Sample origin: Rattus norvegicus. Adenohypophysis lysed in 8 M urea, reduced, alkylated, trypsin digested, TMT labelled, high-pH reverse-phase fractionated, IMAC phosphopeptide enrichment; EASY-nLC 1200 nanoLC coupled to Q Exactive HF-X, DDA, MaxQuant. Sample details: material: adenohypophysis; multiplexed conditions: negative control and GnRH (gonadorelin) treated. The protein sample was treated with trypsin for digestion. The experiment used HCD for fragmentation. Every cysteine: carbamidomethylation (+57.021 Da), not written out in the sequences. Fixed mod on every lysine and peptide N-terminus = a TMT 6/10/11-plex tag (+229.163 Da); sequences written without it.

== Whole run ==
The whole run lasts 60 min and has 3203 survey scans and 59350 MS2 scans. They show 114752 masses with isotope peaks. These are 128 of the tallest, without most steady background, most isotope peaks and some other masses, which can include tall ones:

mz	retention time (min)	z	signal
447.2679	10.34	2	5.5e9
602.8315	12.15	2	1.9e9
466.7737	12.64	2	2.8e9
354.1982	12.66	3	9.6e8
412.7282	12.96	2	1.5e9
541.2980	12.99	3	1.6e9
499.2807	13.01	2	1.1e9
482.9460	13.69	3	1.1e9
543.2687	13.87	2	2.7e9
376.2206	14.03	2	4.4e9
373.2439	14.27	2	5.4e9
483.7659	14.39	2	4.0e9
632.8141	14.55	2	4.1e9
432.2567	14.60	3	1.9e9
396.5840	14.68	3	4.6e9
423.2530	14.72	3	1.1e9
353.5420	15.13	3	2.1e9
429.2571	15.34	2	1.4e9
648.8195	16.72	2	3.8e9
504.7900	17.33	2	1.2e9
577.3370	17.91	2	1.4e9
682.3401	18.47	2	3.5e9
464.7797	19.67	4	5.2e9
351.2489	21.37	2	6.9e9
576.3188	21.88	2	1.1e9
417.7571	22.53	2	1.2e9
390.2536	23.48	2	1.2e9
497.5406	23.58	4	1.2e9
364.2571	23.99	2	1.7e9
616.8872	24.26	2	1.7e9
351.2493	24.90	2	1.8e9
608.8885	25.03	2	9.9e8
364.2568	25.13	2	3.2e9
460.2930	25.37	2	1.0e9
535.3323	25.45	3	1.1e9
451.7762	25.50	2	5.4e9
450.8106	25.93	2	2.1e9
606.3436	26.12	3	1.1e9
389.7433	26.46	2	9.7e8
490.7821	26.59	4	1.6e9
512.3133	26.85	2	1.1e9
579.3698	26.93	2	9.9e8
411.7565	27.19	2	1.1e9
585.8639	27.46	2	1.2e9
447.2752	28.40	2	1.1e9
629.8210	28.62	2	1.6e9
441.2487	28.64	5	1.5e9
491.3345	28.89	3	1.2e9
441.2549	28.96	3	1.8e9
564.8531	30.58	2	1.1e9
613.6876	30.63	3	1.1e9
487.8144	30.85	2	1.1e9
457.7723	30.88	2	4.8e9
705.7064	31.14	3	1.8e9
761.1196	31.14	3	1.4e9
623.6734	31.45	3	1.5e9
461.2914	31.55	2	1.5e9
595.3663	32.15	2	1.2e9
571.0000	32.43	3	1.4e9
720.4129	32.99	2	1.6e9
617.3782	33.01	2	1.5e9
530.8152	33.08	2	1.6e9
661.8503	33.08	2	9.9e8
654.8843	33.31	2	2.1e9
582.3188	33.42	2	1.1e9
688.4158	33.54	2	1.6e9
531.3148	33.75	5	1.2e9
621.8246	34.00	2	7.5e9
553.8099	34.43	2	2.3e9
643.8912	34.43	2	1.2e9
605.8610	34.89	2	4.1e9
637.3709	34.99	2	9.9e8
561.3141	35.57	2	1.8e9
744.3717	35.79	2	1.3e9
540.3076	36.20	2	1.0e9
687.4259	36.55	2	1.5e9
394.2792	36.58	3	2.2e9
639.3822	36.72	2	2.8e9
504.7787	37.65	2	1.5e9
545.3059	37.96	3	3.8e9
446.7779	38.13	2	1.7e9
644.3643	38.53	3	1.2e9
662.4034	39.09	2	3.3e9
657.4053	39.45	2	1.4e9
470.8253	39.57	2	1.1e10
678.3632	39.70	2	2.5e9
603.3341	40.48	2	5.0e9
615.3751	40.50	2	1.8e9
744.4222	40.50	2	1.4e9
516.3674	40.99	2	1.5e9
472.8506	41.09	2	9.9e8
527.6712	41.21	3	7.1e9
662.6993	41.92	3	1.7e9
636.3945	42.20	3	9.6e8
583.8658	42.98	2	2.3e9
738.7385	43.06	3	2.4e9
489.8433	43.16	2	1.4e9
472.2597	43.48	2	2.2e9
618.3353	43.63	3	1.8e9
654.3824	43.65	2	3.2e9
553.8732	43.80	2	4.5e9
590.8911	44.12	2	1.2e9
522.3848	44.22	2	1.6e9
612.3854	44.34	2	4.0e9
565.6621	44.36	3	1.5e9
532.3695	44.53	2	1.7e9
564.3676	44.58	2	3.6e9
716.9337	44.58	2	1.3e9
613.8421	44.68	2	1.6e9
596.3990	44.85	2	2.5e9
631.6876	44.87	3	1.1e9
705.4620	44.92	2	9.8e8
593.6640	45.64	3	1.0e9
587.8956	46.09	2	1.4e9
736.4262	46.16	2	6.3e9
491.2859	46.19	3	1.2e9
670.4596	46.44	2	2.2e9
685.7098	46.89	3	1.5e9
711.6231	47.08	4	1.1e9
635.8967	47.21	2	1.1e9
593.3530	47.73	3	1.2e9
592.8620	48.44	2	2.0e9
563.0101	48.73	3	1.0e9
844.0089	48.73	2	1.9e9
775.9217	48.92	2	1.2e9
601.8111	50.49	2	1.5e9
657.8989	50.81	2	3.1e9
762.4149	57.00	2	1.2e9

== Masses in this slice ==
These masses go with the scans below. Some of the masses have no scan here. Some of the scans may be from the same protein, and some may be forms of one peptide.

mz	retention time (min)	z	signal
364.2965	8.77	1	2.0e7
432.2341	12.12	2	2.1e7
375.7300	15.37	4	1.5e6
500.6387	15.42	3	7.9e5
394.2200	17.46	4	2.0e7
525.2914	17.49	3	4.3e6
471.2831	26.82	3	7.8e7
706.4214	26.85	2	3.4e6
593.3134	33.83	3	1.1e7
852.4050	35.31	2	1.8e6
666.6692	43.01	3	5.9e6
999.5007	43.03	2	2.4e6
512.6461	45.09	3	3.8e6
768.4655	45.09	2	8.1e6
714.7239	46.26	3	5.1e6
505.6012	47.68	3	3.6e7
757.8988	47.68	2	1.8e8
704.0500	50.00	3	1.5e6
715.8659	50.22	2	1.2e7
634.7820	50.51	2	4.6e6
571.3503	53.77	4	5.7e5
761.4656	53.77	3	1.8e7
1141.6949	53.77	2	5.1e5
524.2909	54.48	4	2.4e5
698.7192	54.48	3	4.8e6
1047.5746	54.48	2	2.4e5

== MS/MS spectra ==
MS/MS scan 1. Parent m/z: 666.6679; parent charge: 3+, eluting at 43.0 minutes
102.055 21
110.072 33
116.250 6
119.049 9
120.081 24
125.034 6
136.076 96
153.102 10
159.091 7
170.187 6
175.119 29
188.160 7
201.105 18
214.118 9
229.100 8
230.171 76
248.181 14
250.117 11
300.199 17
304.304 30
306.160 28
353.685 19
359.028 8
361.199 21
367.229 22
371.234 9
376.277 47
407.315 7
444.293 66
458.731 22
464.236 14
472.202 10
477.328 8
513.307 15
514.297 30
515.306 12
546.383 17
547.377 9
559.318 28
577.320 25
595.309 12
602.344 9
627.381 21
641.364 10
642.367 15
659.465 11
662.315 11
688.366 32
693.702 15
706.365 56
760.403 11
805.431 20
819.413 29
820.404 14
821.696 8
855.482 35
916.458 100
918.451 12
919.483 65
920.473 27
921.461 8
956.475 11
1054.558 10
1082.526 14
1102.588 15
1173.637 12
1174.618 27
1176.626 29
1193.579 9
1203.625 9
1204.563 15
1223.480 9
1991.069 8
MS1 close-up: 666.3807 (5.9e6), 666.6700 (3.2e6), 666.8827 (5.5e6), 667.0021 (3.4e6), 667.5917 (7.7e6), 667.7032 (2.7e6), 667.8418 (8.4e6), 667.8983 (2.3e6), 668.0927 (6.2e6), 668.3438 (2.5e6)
Peaks accounted for: 102.055: imm E; 136.076: imm Y; 175.119: y(1); 230.171: tag ion; 444.293: y(4); 458.731: y(8)^2+; 464.236: b(2); 559.318: y(5); 577.320: b(3); 642.367: b(4)-64; 688.366: y(6); 706.365: b(4); 805.431: b(5); 819.413: y(7); 855.482: b(6)-64; 916.458: y(8); 919.483: b(6); 1082.526: b(7); 1193.579: y(10)
Candidate peptides: {"SM[Oxidation]LEVNYPMEN[Deamidated]GIVR": 0.99}

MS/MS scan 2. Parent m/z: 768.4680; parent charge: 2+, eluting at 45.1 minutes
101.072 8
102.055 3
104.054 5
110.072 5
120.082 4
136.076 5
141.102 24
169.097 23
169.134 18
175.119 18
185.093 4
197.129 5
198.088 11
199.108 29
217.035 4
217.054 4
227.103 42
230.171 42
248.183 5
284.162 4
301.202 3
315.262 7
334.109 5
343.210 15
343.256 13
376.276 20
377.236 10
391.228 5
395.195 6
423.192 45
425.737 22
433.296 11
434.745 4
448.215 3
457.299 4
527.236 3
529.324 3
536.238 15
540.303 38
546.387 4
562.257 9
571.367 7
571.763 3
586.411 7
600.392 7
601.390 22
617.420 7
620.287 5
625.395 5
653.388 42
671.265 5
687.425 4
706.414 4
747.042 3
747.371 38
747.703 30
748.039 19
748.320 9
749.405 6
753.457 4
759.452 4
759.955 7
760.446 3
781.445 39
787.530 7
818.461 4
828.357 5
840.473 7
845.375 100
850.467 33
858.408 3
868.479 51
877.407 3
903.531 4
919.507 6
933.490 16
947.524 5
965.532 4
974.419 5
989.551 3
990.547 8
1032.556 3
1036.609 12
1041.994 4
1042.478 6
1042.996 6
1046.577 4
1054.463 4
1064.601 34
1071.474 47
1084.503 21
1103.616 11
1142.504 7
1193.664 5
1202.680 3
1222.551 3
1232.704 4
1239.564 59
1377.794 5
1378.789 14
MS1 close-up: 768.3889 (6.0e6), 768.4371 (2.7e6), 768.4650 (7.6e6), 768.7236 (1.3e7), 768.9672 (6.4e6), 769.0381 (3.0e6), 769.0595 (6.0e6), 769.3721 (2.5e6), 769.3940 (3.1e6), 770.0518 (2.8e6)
Peaks accounted for: 102.055: imm E; 136.076: imm Y; 230.171: tag ion; 315.262: a(1); 343.256: b(1); 376.276: y(1); 433.296: y(2); 457.299: b(2); 546.387: y(3); 600.392: y(4)-17; 617.420: y(4); 749.405: b(4); 759.452: precursor-18^2+; 759.955: precursor-17^2+; 787.530: y(6); 919.507: b(6); 990.547: b(7); 1103.616: b(8); 1193.664: y(9)
Candidate peptides: {"LNYEGLAIGK": 0.90}
Looks chimeric with: FYIQSPVPAPEPGENTGDR/3 at m/z 768.39, with 175.119: y(1); 448.215: y(4); 540.303: b(2); 562.257: y(5); 653.388: b(3); 748.320: y(7); 781.445: b(4); 845.375: y(8); 868.479: b(5); 965.532: b(6); 974.419: y(9); 1064.601: b(7); 1071.474: y(10); 1142.504: y(11); 1239.564: y(12)

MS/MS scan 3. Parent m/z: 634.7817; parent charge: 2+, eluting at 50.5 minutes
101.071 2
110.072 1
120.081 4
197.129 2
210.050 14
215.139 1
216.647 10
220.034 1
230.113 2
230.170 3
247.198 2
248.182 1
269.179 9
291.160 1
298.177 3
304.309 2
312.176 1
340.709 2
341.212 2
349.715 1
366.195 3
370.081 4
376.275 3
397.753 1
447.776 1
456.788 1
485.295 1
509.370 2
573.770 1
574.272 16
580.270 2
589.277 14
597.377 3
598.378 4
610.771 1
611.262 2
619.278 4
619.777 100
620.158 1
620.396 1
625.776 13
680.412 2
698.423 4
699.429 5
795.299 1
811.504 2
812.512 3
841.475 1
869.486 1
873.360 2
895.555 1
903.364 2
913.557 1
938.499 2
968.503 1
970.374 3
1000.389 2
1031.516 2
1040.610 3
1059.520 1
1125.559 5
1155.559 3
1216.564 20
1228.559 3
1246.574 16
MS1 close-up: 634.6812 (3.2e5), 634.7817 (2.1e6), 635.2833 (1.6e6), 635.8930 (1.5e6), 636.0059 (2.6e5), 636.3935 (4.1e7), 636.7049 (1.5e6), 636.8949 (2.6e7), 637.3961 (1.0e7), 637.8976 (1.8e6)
Peaks accounted for: none
Candidate peptides: unknown

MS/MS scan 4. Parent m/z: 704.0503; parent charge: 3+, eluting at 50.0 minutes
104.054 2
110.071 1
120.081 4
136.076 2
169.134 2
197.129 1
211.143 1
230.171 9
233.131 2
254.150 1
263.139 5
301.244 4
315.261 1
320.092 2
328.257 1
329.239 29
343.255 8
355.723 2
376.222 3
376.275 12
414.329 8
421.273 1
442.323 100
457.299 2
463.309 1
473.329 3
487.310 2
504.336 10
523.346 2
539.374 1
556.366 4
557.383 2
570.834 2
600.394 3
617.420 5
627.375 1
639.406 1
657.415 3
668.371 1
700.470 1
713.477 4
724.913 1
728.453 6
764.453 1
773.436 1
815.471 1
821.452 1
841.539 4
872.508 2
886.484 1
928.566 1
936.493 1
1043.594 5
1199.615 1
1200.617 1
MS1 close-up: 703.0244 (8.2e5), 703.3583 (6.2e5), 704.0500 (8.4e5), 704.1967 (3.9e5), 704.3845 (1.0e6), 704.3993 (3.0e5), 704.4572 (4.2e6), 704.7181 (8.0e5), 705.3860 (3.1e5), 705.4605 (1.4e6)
Peaks accounted for: 104.054: imm M; 230.171: tag ion; 320.092: internal GDM[Oxidation]; 376.275: y(1); 457.299: b(2); 487.310: y(2)-17; 504.336: y(2); 556.366: b(3); 600.394: y(3)-17; 617.420: y(3); 639.406: b(4)-18; 657.415: b(4); 728.453: b(5); 764.453: y(4); 841.539: b(6); 872.508: y(6)-64; 928.566: b(7); 1043.594: b(8)
Candidate peptides: {"NLVTALSDMGDM[Oxidation]LQK": 0.95}

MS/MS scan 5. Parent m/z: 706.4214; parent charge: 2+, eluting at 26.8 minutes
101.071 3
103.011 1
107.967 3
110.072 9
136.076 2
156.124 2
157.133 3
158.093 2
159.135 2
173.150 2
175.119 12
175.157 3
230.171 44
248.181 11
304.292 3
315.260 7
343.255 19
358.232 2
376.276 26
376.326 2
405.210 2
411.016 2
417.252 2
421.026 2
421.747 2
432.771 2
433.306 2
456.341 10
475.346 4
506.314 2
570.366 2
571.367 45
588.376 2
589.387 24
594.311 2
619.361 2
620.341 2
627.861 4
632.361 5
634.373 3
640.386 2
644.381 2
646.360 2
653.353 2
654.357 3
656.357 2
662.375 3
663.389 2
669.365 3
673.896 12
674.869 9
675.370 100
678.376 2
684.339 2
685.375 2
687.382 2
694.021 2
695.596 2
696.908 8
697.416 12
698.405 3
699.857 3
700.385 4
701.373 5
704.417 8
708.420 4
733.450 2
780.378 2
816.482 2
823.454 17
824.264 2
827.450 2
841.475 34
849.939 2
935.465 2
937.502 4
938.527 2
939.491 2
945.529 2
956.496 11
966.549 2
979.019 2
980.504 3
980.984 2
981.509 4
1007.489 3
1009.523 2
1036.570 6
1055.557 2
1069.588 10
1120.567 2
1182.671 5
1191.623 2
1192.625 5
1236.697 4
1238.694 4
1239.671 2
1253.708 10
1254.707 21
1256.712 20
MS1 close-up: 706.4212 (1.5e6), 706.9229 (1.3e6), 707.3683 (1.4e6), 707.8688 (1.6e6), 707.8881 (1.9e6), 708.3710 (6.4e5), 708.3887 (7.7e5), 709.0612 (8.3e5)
Peaks accounted for: 110.072: imm H; 230.171: tag ion; 315.260: a(1); 343.255: b(1); 376.276: y(1); 456.341: b(2); 475.346: y(2); 571.367: b(3); 589.387: y(3); 687.382: y(4)-17; 697.416: precursor-18^2+; 704.417: y(4); 708.420: b(4); 823.454: b(5); 841.475: y(5); 937.502: b(6); 956.496: y(6); 1036.570: b(7); 1069.588: y(7)
Candidate peptides: {"LLDHDNVK": 0.99}

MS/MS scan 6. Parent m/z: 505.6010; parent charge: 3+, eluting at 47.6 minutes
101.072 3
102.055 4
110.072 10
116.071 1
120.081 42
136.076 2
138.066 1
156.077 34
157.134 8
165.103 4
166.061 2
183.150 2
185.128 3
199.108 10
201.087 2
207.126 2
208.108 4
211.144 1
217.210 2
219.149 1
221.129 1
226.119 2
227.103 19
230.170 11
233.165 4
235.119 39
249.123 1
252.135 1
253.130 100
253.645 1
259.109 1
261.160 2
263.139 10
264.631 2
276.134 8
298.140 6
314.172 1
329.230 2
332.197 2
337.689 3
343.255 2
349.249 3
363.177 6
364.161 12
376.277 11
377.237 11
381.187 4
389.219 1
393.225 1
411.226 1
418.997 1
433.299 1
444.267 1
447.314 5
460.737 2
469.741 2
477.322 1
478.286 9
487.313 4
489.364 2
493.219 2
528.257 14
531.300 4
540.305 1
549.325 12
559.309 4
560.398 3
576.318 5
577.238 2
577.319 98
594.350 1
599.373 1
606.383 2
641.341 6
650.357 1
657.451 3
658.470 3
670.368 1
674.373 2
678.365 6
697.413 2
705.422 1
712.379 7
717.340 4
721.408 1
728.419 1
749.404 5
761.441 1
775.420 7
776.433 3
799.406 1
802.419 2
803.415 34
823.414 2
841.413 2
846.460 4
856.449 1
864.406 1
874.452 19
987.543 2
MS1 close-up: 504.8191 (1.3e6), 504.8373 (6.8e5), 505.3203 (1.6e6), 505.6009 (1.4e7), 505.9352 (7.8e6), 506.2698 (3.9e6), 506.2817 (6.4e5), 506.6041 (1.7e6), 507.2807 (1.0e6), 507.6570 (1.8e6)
Peaks accounted for: 101.072: imm Q; 102.055: imm E; 110.072: imm H; 120.081: imm F; 138.066: y(1)-18; 156.077: y(1); 157.134: internal AL-28; 185.128: internal AL; 199.108: internal PE-28; 201.087: internal EA; 226.119: internal QP; 227.103: internal PE; 230.170: tag ion; 233.165: internal LF-28; 235.119: y(2)-18; 253.130: y(2); 261.160: internal LF; 264.631: y(4)^2+; 276.134: internal FQ; 298.140: internal EAP; 314.172: internal EAL; 332.197: internal ALF; 363.177: y(3)-18; 364.161: y(3)-17; 377.237: b(1); 381.187: y(3); 389.219: internal LFQ; 411.226: internal PEAL; 460.737: y(8)-18^2+; 469.741: y(8)^2+; 478.286: a(2); 528.257: y(4); 549.325: a(3); 559.309: b(3)-18; 577.319: b(3); 641.341: y(5); 674.373: b(4); 712.379: y(6); 775.420: a(5); 803.415: b(5); 823.414: y(7)-18; 841.413: y(7); 846.460: a(6); 856.449: b(6)-18; 874.452: b(6); 987.543: b(7)
Candidate peptides: {"FEAPEALFQPH": 0.99}

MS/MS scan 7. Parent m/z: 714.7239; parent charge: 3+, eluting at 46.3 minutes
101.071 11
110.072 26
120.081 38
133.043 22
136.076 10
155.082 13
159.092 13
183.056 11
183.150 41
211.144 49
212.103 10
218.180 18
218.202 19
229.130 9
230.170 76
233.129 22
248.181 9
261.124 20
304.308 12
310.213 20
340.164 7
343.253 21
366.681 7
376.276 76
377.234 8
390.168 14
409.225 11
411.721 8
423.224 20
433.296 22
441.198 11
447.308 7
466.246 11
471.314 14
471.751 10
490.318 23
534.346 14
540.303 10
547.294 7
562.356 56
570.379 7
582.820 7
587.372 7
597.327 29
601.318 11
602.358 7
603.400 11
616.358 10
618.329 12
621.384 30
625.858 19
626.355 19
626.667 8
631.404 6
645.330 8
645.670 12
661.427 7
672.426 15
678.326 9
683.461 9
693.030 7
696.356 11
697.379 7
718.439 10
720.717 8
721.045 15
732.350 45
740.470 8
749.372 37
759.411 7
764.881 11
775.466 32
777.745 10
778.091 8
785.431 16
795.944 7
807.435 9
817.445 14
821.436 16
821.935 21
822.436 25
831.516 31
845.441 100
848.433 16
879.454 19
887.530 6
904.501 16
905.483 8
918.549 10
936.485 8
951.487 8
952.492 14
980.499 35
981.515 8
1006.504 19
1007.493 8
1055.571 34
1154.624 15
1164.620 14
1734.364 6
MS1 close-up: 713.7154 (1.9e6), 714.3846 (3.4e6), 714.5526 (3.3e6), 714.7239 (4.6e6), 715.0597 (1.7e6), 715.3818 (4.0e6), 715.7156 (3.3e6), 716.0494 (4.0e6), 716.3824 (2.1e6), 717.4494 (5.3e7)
Peaks accounted for: 120.081: imm F; 230.170: tag ion; 376.276: y(1); 433.296: y(2); 534.346: y(3); 547.294: b(3); 621.384: y(4); 678.326: b(4); 749.372: b(5); 831.516: y(6); 848.433: b(6); 918.549: y(7); 1006.504: b(8)
Candidate peptides: {"TTDMAVTGFASPLSTGK": 0.99}
Looks chimeric with: FYGPQGTPYEGGVWK/3 at m/z 715.38, with 540.303: b(2); 562.356: y(2); 597.327: b(3); 661.427: y(3); 775.466: y(5); 822.436: b(5); 879.454: b(6); 1164.620: y(8)

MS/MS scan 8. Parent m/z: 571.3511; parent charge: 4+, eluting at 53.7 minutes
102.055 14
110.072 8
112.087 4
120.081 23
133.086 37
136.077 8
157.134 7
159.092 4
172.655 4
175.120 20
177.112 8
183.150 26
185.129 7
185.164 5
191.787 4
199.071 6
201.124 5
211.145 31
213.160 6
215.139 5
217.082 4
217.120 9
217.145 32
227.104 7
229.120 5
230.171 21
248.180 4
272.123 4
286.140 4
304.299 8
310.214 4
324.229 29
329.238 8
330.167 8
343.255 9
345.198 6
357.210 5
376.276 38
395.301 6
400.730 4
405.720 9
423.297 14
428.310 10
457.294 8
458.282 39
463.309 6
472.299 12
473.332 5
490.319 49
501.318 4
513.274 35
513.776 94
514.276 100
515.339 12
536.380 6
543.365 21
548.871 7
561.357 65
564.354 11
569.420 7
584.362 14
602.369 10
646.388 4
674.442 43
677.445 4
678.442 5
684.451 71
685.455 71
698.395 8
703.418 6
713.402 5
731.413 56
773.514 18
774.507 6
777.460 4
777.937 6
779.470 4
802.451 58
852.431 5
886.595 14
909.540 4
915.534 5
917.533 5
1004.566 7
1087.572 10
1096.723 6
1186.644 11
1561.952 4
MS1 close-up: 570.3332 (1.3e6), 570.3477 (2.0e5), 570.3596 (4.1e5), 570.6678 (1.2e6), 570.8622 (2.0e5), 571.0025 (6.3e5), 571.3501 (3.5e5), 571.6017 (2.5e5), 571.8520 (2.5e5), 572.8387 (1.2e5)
Peaks accounted for: 102.055: imm E; 230.171: tag ion; 272.123: internal DGV; 286.140: internal LDG; 310.214: internal VPI; 324.229: internal PIL; 329.238: b(1); 376.276: y(1); 423.297: internal VPIL; 428.310: b(2); 490.319: y(2); 515.339: b(3); 536.380: internal PILVL; 548.871: y(8)^2+; 561.357: y(3); 584.362: b(4)-18; 602.369: b(4); 674.442: y(4); 703.418: a(5); 713.402: b(5)-18; 731.413: b(5); 773.514: y(5); 802.451: b(6); 886.595: y(6); 915.534: b(7); 1087.572: b(9); 1096.723: y(8); 1186.644: b(10)
Candidate peptides: {"VVSSEALDGVPILVLANK": 0.99}

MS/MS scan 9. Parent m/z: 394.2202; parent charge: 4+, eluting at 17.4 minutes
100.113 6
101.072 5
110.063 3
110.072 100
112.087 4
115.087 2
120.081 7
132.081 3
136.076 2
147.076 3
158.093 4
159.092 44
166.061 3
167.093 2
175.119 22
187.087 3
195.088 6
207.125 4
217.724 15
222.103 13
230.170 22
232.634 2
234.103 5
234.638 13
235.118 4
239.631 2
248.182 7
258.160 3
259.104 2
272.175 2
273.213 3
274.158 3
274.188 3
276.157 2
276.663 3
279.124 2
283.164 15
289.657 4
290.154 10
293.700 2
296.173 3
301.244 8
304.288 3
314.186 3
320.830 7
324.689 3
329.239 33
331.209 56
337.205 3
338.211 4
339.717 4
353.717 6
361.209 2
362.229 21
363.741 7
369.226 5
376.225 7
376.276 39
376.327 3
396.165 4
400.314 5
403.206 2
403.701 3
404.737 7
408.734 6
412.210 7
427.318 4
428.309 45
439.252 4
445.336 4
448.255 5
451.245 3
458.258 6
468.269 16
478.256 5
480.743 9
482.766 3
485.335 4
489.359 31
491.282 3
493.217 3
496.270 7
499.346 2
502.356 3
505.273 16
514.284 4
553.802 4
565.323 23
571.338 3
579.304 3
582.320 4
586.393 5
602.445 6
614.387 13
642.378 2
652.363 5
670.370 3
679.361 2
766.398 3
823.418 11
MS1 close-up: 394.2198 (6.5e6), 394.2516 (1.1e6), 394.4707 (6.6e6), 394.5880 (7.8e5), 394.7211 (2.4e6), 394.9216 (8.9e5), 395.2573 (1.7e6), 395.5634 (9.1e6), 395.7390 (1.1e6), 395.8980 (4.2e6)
Peaks accounted for: 110.072: imm H; 112.087: imm R-17; 158.093: y(1)-17; 159.092: imm W; 167.093: internal HG-28; 175.119: y(1); 195.088: internal HG; 207.125: internal PH-28; 230.170: tag ion; 234.638: y(4)^2+; 235.118: internal PH; 259.104: internal GSN; 274.188: y(2); 283.164: y(5)^2+; 301.244: a(1); 314.186: y(3)-17; 320.830: y(9)^3+; 329.239: b(1); 331.209: y(3); 376.225: b(4)^2+; 396.165: internal HGSN; 400.314: a(2); 403.206: y(8)-18^2+; 403.701: y(8)-17^2+; 404.737: b(5)^2+; 412.210: y(8)^2+; 428.309: b(2); 439.252: b(6)-18^2+; 448.255: b(6)^2+; 451.245: y(4)-17; 468.269: y(4); 480.743: y(9)^2+; 496.270: b(7)-18^2+; 505.273: b(7)^2+; 553.802: b(8)^2+; 565.323: y(5); 586.393: a(3); 614.387: b(3); 679.361: y(6); 766.398: y(7); 823.418: y(8)
Candidate peptides: {"VVWHGSNPHGVR": 0.99}

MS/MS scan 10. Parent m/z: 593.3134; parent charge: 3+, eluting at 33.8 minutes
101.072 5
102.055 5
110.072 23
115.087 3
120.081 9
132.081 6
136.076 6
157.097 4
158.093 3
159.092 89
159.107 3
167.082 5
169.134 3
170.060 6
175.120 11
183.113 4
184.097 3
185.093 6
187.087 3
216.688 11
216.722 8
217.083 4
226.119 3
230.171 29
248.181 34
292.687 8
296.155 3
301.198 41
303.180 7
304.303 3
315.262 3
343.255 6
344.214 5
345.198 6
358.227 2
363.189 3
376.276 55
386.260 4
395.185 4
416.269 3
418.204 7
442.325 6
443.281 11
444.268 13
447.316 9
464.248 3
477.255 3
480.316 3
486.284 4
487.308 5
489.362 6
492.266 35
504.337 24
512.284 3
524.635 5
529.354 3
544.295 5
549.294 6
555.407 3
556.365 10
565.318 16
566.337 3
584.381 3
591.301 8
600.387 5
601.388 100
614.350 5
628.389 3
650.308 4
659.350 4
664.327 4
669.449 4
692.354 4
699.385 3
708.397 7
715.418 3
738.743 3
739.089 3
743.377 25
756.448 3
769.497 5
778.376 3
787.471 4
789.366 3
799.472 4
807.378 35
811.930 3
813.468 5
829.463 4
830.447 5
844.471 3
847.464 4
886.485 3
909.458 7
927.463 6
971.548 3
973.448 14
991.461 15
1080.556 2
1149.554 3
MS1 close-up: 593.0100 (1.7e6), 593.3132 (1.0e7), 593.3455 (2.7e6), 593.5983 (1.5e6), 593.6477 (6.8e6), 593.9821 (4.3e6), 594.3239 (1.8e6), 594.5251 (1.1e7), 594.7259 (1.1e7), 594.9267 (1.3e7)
Peaks accounted for: 101.072: imm Q; 157.097: internal PS-28; 159.092: imm W; 167.082: internal PS-18; 185.093: internal PS; 217.083: internal TD; 226.119: internal PQ; 230.171: tag ion; 292.687: y(3)-17^2+; 301.198: y(3)^2+; 345.198: b(1); 376.276: y(1); 416.269: a(2); 444.268: b(2); 486.284: y(6)^2+; 487.308: y(2)-17; 504.337: y(2); 591.301: b(3); 601.388: y(3); 692.354: b(4); 743.377: b(5)-64; 787.471: y(4); 789.366: b(5)-18; 807.378: b(5); 927.463: b(7)-64; 971.548: y(6); 973.448: b(7)-18; 991.461: b(7)
Candidate peptides: {"DVM[Oxidation]TDPSWPQK": 0.99}

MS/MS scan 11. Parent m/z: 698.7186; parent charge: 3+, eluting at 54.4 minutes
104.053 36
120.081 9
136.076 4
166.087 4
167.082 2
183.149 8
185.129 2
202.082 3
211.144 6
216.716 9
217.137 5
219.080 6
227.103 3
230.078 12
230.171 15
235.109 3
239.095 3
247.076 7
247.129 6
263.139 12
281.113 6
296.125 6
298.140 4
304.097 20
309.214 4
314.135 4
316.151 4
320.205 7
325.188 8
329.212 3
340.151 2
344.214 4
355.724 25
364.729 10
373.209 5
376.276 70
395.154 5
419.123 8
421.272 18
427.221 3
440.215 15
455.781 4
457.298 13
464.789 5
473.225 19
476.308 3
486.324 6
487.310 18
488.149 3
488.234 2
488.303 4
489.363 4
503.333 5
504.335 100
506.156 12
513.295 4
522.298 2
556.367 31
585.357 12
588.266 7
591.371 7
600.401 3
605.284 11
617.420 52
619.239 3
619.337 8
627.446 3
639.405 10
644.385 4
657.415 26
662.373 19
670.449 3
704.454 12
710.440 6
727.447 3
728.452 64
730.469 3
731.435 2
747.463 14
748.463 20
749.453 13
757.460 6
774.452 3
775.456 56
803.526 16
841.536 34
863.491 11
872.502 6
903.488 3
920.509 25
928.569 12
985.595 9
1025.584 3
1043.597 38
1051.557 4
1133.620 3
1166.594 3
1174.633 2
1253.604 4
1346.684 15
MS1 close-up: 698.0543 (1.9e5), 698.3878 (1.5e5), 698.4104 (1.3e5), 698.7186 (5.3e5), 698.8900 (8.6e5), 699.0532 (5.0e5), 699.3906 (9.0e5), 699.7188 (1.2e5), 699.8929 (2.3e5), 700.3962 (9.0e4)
Against scan 4, the neutral mass is about 16.00 Da lighter. The peaks in common include that scan's b(4), b(5), b(6), b(7), b(8), y(1), y(2) and y(3). Moved by the same mass: scan 4's y(4) to 748.463.
Peaks accounted for: 104.053: imm M; 185.129: internal AL; 219.080: internal DM-28; 230.171: tag ion; 247.076: internal DM; 298.140: internal LSD-18; 304.097: internal DMG; 309.214: y(3)^2+; 316.151: internal LSD; 344.214: b(1); 373.209: internal TALS; 376.276: y(1); 419.123: internal DMGD; 457.298: b(2); 486.324: y(2)-18; 487.310: y(2)-17; 504.335: y(2); 556.367: b(3); 617.420: y(3); 639.405: b(4)-18; 657.415: b(4); 710.440: b(5)-18; 728.452: b(5); 731.435: y(4)-17; 748.463: y(4); 841.536: b(6); 863.491: y(5); 903.488: y(6)-17; 920.509: y(6); 928.569: b(7); 1025.584: b(8)-18; 1043.597: b(8); 1051.557: y(7); 1174.633: b(9); 1253.604: y(9); 1346.684: b(11)
Candidate peptides: {"NLVTALSDMGDMLQK": 0.99}

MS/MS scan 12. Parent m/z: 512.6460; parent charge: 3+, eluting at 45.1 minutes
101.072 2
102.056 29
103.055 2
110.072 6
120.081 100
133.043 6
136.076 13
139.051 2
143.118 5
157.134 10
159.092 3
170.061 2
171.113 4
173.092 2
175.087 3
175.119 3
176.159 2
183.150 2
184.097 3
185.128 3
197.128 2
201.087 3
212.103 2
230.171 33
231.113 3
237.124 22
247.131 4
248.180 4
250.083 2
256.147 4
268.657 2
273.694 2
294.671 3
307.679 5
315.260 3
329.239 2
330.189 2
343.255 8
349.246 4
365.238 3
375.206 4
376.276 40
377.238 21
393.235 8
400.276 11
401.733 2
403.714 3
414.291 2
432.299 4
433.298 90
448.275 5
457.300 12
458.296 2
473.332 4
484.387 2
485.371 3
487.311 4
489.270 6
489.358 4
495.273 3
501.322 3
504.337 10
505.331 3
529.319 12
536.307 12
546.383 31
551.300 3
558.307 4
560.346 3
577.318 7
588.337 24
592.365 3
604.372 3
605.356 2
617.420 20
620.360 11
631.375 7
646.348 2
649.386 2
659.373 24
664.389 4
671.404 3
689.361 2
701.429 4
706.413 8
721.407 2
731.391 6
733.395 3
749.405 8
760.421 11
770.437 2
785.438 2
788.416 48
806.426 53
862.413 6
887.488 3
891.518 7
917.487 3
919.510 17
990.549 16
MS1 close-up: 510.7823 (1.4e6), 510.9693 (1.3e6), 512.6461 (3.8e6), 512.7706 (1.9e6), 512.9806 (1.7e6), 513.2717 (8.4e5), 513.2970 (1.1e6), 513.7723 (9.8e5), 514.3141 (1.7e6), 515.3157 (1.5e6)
Same neutral mass as scan 2, at another charge and at about the same time. Shared peaks include that scan's b(2), b(4), b(6), b(7), y(1), y(2), y(3) and y(4).
Peaks accounted for: 102.056: imm E; 136.076: imm Y; 143.118: internal GL-28; 157.134: internal LA-28; 171.113: internal GL; 185.128: internal LA; 230.171: tag ion; 273.694: y(3)^2+; 315.260: a(1); 343.255: b(1); 376.276: y(1); 433.298: y(2); 457.300: b(2); 546.383: y(3); 588.337: y(9)-18^2+; 592.365: a(3); 617.420: y(4); 620.360: b(3); 721.407: a(4); 731.391: b(4)-18; 749.405: b(4); 788.416: b(5)-18; 806.426: b(5); 891.518: a(6); 919.510: b(6); 990.549: b(7)
Candidate peptides: {"LNYEGLAIGK": 0.99}

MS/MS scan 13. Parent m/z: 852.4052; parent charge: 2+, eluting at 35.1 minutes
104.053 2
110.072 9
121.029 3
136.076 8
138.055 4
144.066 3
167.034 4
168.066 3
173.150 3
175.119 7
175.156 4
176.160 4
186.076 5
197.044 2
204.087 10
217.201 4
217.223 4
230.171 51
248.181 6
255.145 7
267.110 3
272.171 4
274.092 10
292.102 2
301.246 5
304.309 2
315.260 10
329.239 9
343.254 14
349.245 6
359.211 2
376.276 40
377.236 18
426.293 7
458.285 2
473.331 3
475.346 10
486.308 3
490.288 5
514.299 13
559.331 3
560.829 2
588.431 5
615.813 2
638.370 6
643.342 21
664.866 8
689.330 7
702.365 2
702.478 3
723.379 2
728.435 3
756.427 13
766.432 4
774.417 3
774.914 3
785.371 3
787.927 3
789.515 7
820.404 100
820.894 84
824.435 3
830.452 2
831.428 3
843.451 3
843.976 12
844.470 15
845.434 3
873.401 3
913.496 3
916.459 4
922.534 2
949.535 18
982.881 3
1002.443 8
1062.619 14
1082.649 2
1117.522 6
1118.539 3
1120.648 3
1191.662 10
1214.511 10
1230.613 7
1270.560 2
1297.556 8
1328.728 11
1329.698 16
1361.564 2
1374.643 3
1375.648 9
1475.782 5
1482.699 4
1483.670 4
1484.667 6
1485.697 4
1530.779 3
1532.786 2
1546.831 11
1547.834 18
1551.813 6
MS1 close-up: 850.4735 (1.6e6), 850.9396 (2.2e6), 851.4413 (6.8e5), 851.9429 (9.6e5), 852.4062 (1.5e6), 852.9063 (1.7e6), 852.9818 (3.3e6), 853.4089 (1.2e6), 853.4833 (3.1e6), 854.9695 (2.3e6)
Peaks accounted for: 104.053: imm M; 136.076: imm Y; 175.119: y(1); 230.171: tag ion; 255.145: y(2)-17; 272.171: y(2); 315.260: a(1); 343.254: b(1); 426.293: b(2)-64; 490.288: b(2); 638.370: b(4)-64; 702.365: b(4); 820.404: precursor-64^2+; 824.435: b(6)-64; 831.428: b(5); 873.401: y(7); 1002.443: y(8); 1214.511: y(10); 1297.556: y(11)-64; 1361.564: y(11)
Candidate peptides: {"LM[Oxidation]PDEGSMYYPR": 0.90}

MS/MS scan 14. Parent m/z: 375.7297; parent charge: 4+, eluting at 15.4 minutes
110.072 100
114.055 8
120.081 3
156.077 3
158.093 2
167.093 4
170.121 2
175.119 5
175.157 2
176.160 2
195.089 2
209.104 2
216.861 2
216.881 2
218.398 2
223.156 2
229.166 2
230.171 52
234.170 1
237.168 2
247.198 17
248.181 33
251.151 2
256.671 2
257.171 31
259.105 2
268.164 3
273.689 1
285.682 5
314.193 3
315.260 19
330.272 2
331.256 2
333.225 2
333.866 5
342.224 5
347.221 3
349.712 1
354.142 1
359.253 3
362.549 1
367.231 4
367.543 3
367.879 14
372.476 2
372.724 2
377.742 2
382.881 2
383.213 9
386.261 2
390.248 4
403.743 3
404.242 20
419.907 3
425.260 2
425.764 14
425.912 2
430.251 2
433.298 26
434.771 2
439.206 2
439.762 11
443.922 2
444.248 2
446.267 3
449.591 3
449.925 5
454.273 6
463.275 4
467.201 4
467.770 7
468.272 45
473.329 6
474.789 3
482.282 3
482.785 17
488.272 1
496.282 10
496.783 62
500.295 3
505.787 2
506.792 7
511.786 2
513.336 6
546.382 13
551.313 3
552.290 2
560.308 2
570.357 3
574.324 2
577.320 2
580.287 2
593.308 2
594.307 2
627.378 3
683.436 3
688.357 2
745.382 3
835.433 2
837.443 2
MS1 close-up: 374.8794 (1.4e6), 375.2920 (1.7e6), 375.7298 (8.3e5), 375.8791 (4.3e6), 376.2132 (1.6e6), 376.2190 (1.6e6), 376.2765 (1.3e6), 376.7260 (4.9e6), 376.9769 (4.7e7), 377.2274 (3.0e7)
Peaks accounted for: 110.072: imm H; 230.171: tag ion; 257.171: y(2)^2+; 285.682: y(3)^2+; 342.224: y(4)^2+; 359.253: y(1)-17; 513.336: y(2); 570.357: y(3); 683.436: y(4)
Candidate peptides: {"MRGSRLGHK": 0.85}

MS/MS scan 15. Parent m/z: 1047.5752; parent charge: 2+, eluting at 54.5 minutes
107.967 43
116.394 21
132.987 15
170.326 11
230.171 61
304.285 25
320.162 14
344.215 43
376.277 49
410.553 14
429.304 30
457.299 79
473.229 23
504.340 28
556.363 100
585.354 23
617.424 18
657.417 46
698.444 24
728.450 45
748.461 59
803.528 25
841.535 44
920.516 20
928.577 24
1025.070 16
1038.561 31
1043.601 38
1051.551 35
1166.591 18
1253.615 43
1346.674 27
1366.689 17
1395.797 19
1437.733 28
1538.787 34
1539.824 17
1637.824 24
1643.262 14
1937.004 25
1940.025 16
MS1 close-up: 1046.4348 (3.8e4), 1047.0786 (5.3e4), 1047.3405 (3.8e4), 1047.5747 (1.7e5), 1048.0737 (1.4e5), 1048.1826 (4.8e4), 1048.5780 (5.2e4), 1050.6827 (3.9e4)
The same neutral mass as scan 11, in a different charge state and at about the same time. The peaks in common include that scan's b(11), y(1), y(2), y(3), y(4), y(6), y(7) and y(9).
Peaks accounted for: 230.171: tag ion; 344.215: b(1); 376.277: y(1); 429.304: a(2); 457.299: b(2); 504.340: y(2); 556.363: b(3); 617.424: y(3); 657.417: b(4); 728.450: b(5); 748.461: y(4); 841.535: b(6); 920.516: y(6); 928.577: b(7); 1038.561: precursor-18^2+; 1043.601: b(8); 1051.551: y(7); 1166.591: y(8); 1253.615: y(9); 1346.674: b(11); 1366.689: y(10); 1437.733: y(11); 1538.787: y(12); 1637.824: y(13)
Candidate peptides: {"NLVTALSDMGDMLQK": 0.99}

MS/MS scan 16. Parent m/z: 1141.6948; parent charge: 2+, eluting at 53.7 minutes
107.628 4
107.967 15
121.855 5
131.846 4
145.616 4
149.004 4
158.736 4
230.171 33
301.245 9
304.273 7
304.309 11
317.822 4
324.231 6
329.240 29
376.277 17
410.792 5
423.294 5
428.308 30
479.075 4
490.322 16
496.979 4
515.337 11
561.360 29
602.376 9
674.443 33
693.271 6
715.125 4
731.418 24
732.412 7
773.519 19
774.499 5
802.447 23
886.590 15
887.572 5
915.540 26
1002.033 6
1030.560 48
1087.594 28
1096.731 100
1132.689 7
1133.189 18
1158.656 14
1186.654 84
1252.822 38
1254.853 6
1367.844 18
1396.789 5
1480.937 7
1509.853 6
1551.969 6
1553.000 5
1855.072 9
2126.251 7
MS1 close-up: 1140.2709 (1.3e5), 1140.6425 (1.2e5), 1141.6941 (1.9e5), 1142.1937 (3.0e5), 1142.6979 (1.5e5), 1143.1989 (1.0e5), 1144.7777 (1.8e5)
Same neutral mass as scan 8, in a different charge state and at about the same time. Shared peaks include that scan's b(10), y(1), y(2), y(3), y(4), y(5), y(6) and y(8).
Peaks accounted for: 230.171: tag ion; 301.245: a(1); 324.231: internal PIL; 329.240: b(1); 376.277: y(1); 423.294: internal VPIL; 428.308: b(2); 490.322: y(2); 515.337: b(3); 561.360: y(3); 602.376: b(4); 674.443: y(4); 731.418: b(5); 773.519: y(5); 802.447: b(6); 886.590: y(6); 915.540: b(7); 1030.560: b(8); 1087.594: b(9); 1096.731: y(8); 1132.689: precursor-18^2+; 1133.189: precursor-17^2+; 1158.656: a(10); 1186.654: b(10); 1252.822: y(10); 1367.844: y(11); 1396.789: b(12); 1480.937: y(12); 1509.853: b(13); 1551.969: y(13); 1855.072: y(16)
Candidate peptides: {"VVSSEALDGVPILVLANK": 0.99}

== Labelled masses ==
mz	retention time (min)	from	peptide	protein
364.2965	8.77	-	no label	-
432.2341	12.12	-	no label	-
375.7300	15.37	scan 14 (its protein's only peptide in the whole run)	MRGSRLGHK	exodeoxyribonuclease III (A0A8I5ZWR7) (rests on one peptide)
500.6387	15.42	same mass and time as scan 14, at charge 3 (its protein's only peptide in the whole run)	MRGSRLGHK	exodeoxyribonuclease III (A0A8I5ZWR7) (rests on one peptide)
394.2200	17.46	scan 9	VVWHGSNPHGVR	Col15a1
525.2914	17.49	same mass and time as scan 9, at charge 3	VVWHGSNPHGVR	Col15a1
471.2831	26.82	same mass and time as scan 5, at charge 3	LLDHDNVK	Gdap1
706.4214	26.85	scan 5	LLDHDNVK	Gdap1
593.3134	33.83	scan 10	DVM[Oxidation]TDPSWPQK	Col15a1
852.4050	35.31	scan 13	LM[Oxidation]PDEGSMYYPR	Gdap1
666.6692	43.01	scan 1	SM[Oxidation]LEVNYPMEN[Deamidated]GIVR	Actr2
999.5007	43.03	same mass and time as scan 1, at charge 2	SM[Oxidation]LEVNYPMEN[Deamidated]GIVR	Actr2
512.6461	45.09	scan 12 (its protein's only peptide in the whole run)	LNYEGLAIGK	Angel2 (rests on one peptide)
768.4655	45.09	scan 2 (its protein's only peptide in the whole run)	LNYEGLAIGK	Angel2 (rests on one peptide)
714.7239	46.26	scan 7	TTDMAVTGFASPLSTGK	Col15a1
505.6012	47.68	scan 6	FEAPEALFQPH	Actr2
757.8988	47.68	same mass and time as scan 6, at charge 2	FEAPEALFQPH	Actr2
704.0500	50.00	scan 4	NLVTALSDMGDM[Oxidation]LQK	Col15a1
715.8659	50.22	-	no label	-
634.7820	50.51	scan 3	no label	-
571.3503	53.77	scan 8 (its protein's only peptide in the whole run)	VVSSEALDGVPILVLANK	Arfrp1 (rests on one peptide)
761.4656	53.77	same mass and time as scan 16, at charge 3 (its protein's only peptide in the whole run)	VVSSEALDGVPILVLANK	Arfrp1 (rests on one peptide)
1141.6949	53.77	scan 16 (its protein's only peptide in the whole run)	VVSSEALDGVPILVLANK	Arfrp1 (rests on one peptide)
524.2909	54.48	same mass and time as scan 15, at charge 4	NLVTALSDMGDMLQK	Col15a1
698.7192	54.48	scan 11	NLVTALSDMGDMLQK	Col15a1
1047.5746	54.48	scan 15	NLVTALSDMGDMLQK	Col15a1

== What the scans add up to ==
- Scans 1 and 6: 2 peptides of Actin-related protein 2 (Actr2, Q5M7U6). These scans cover residues 66-80 and 259-269 of its 394 residues.
- Scans 4, 7, 9, 10, 11 and 15: 4 peptides of Collagen alpha-1(XV) chain (Col15a1, A6IJD5). These scans cover residues 1132-1146, 1310-1332 and 1343-1359 of its 1387 residues.
- Scans 5 and 13: 2 peptides of Ganglioside-induced differentiation-associated protein 1 (Gdap1, D4A5X7). These scans cover residues 173-184 and 260-267 of its 422 residues.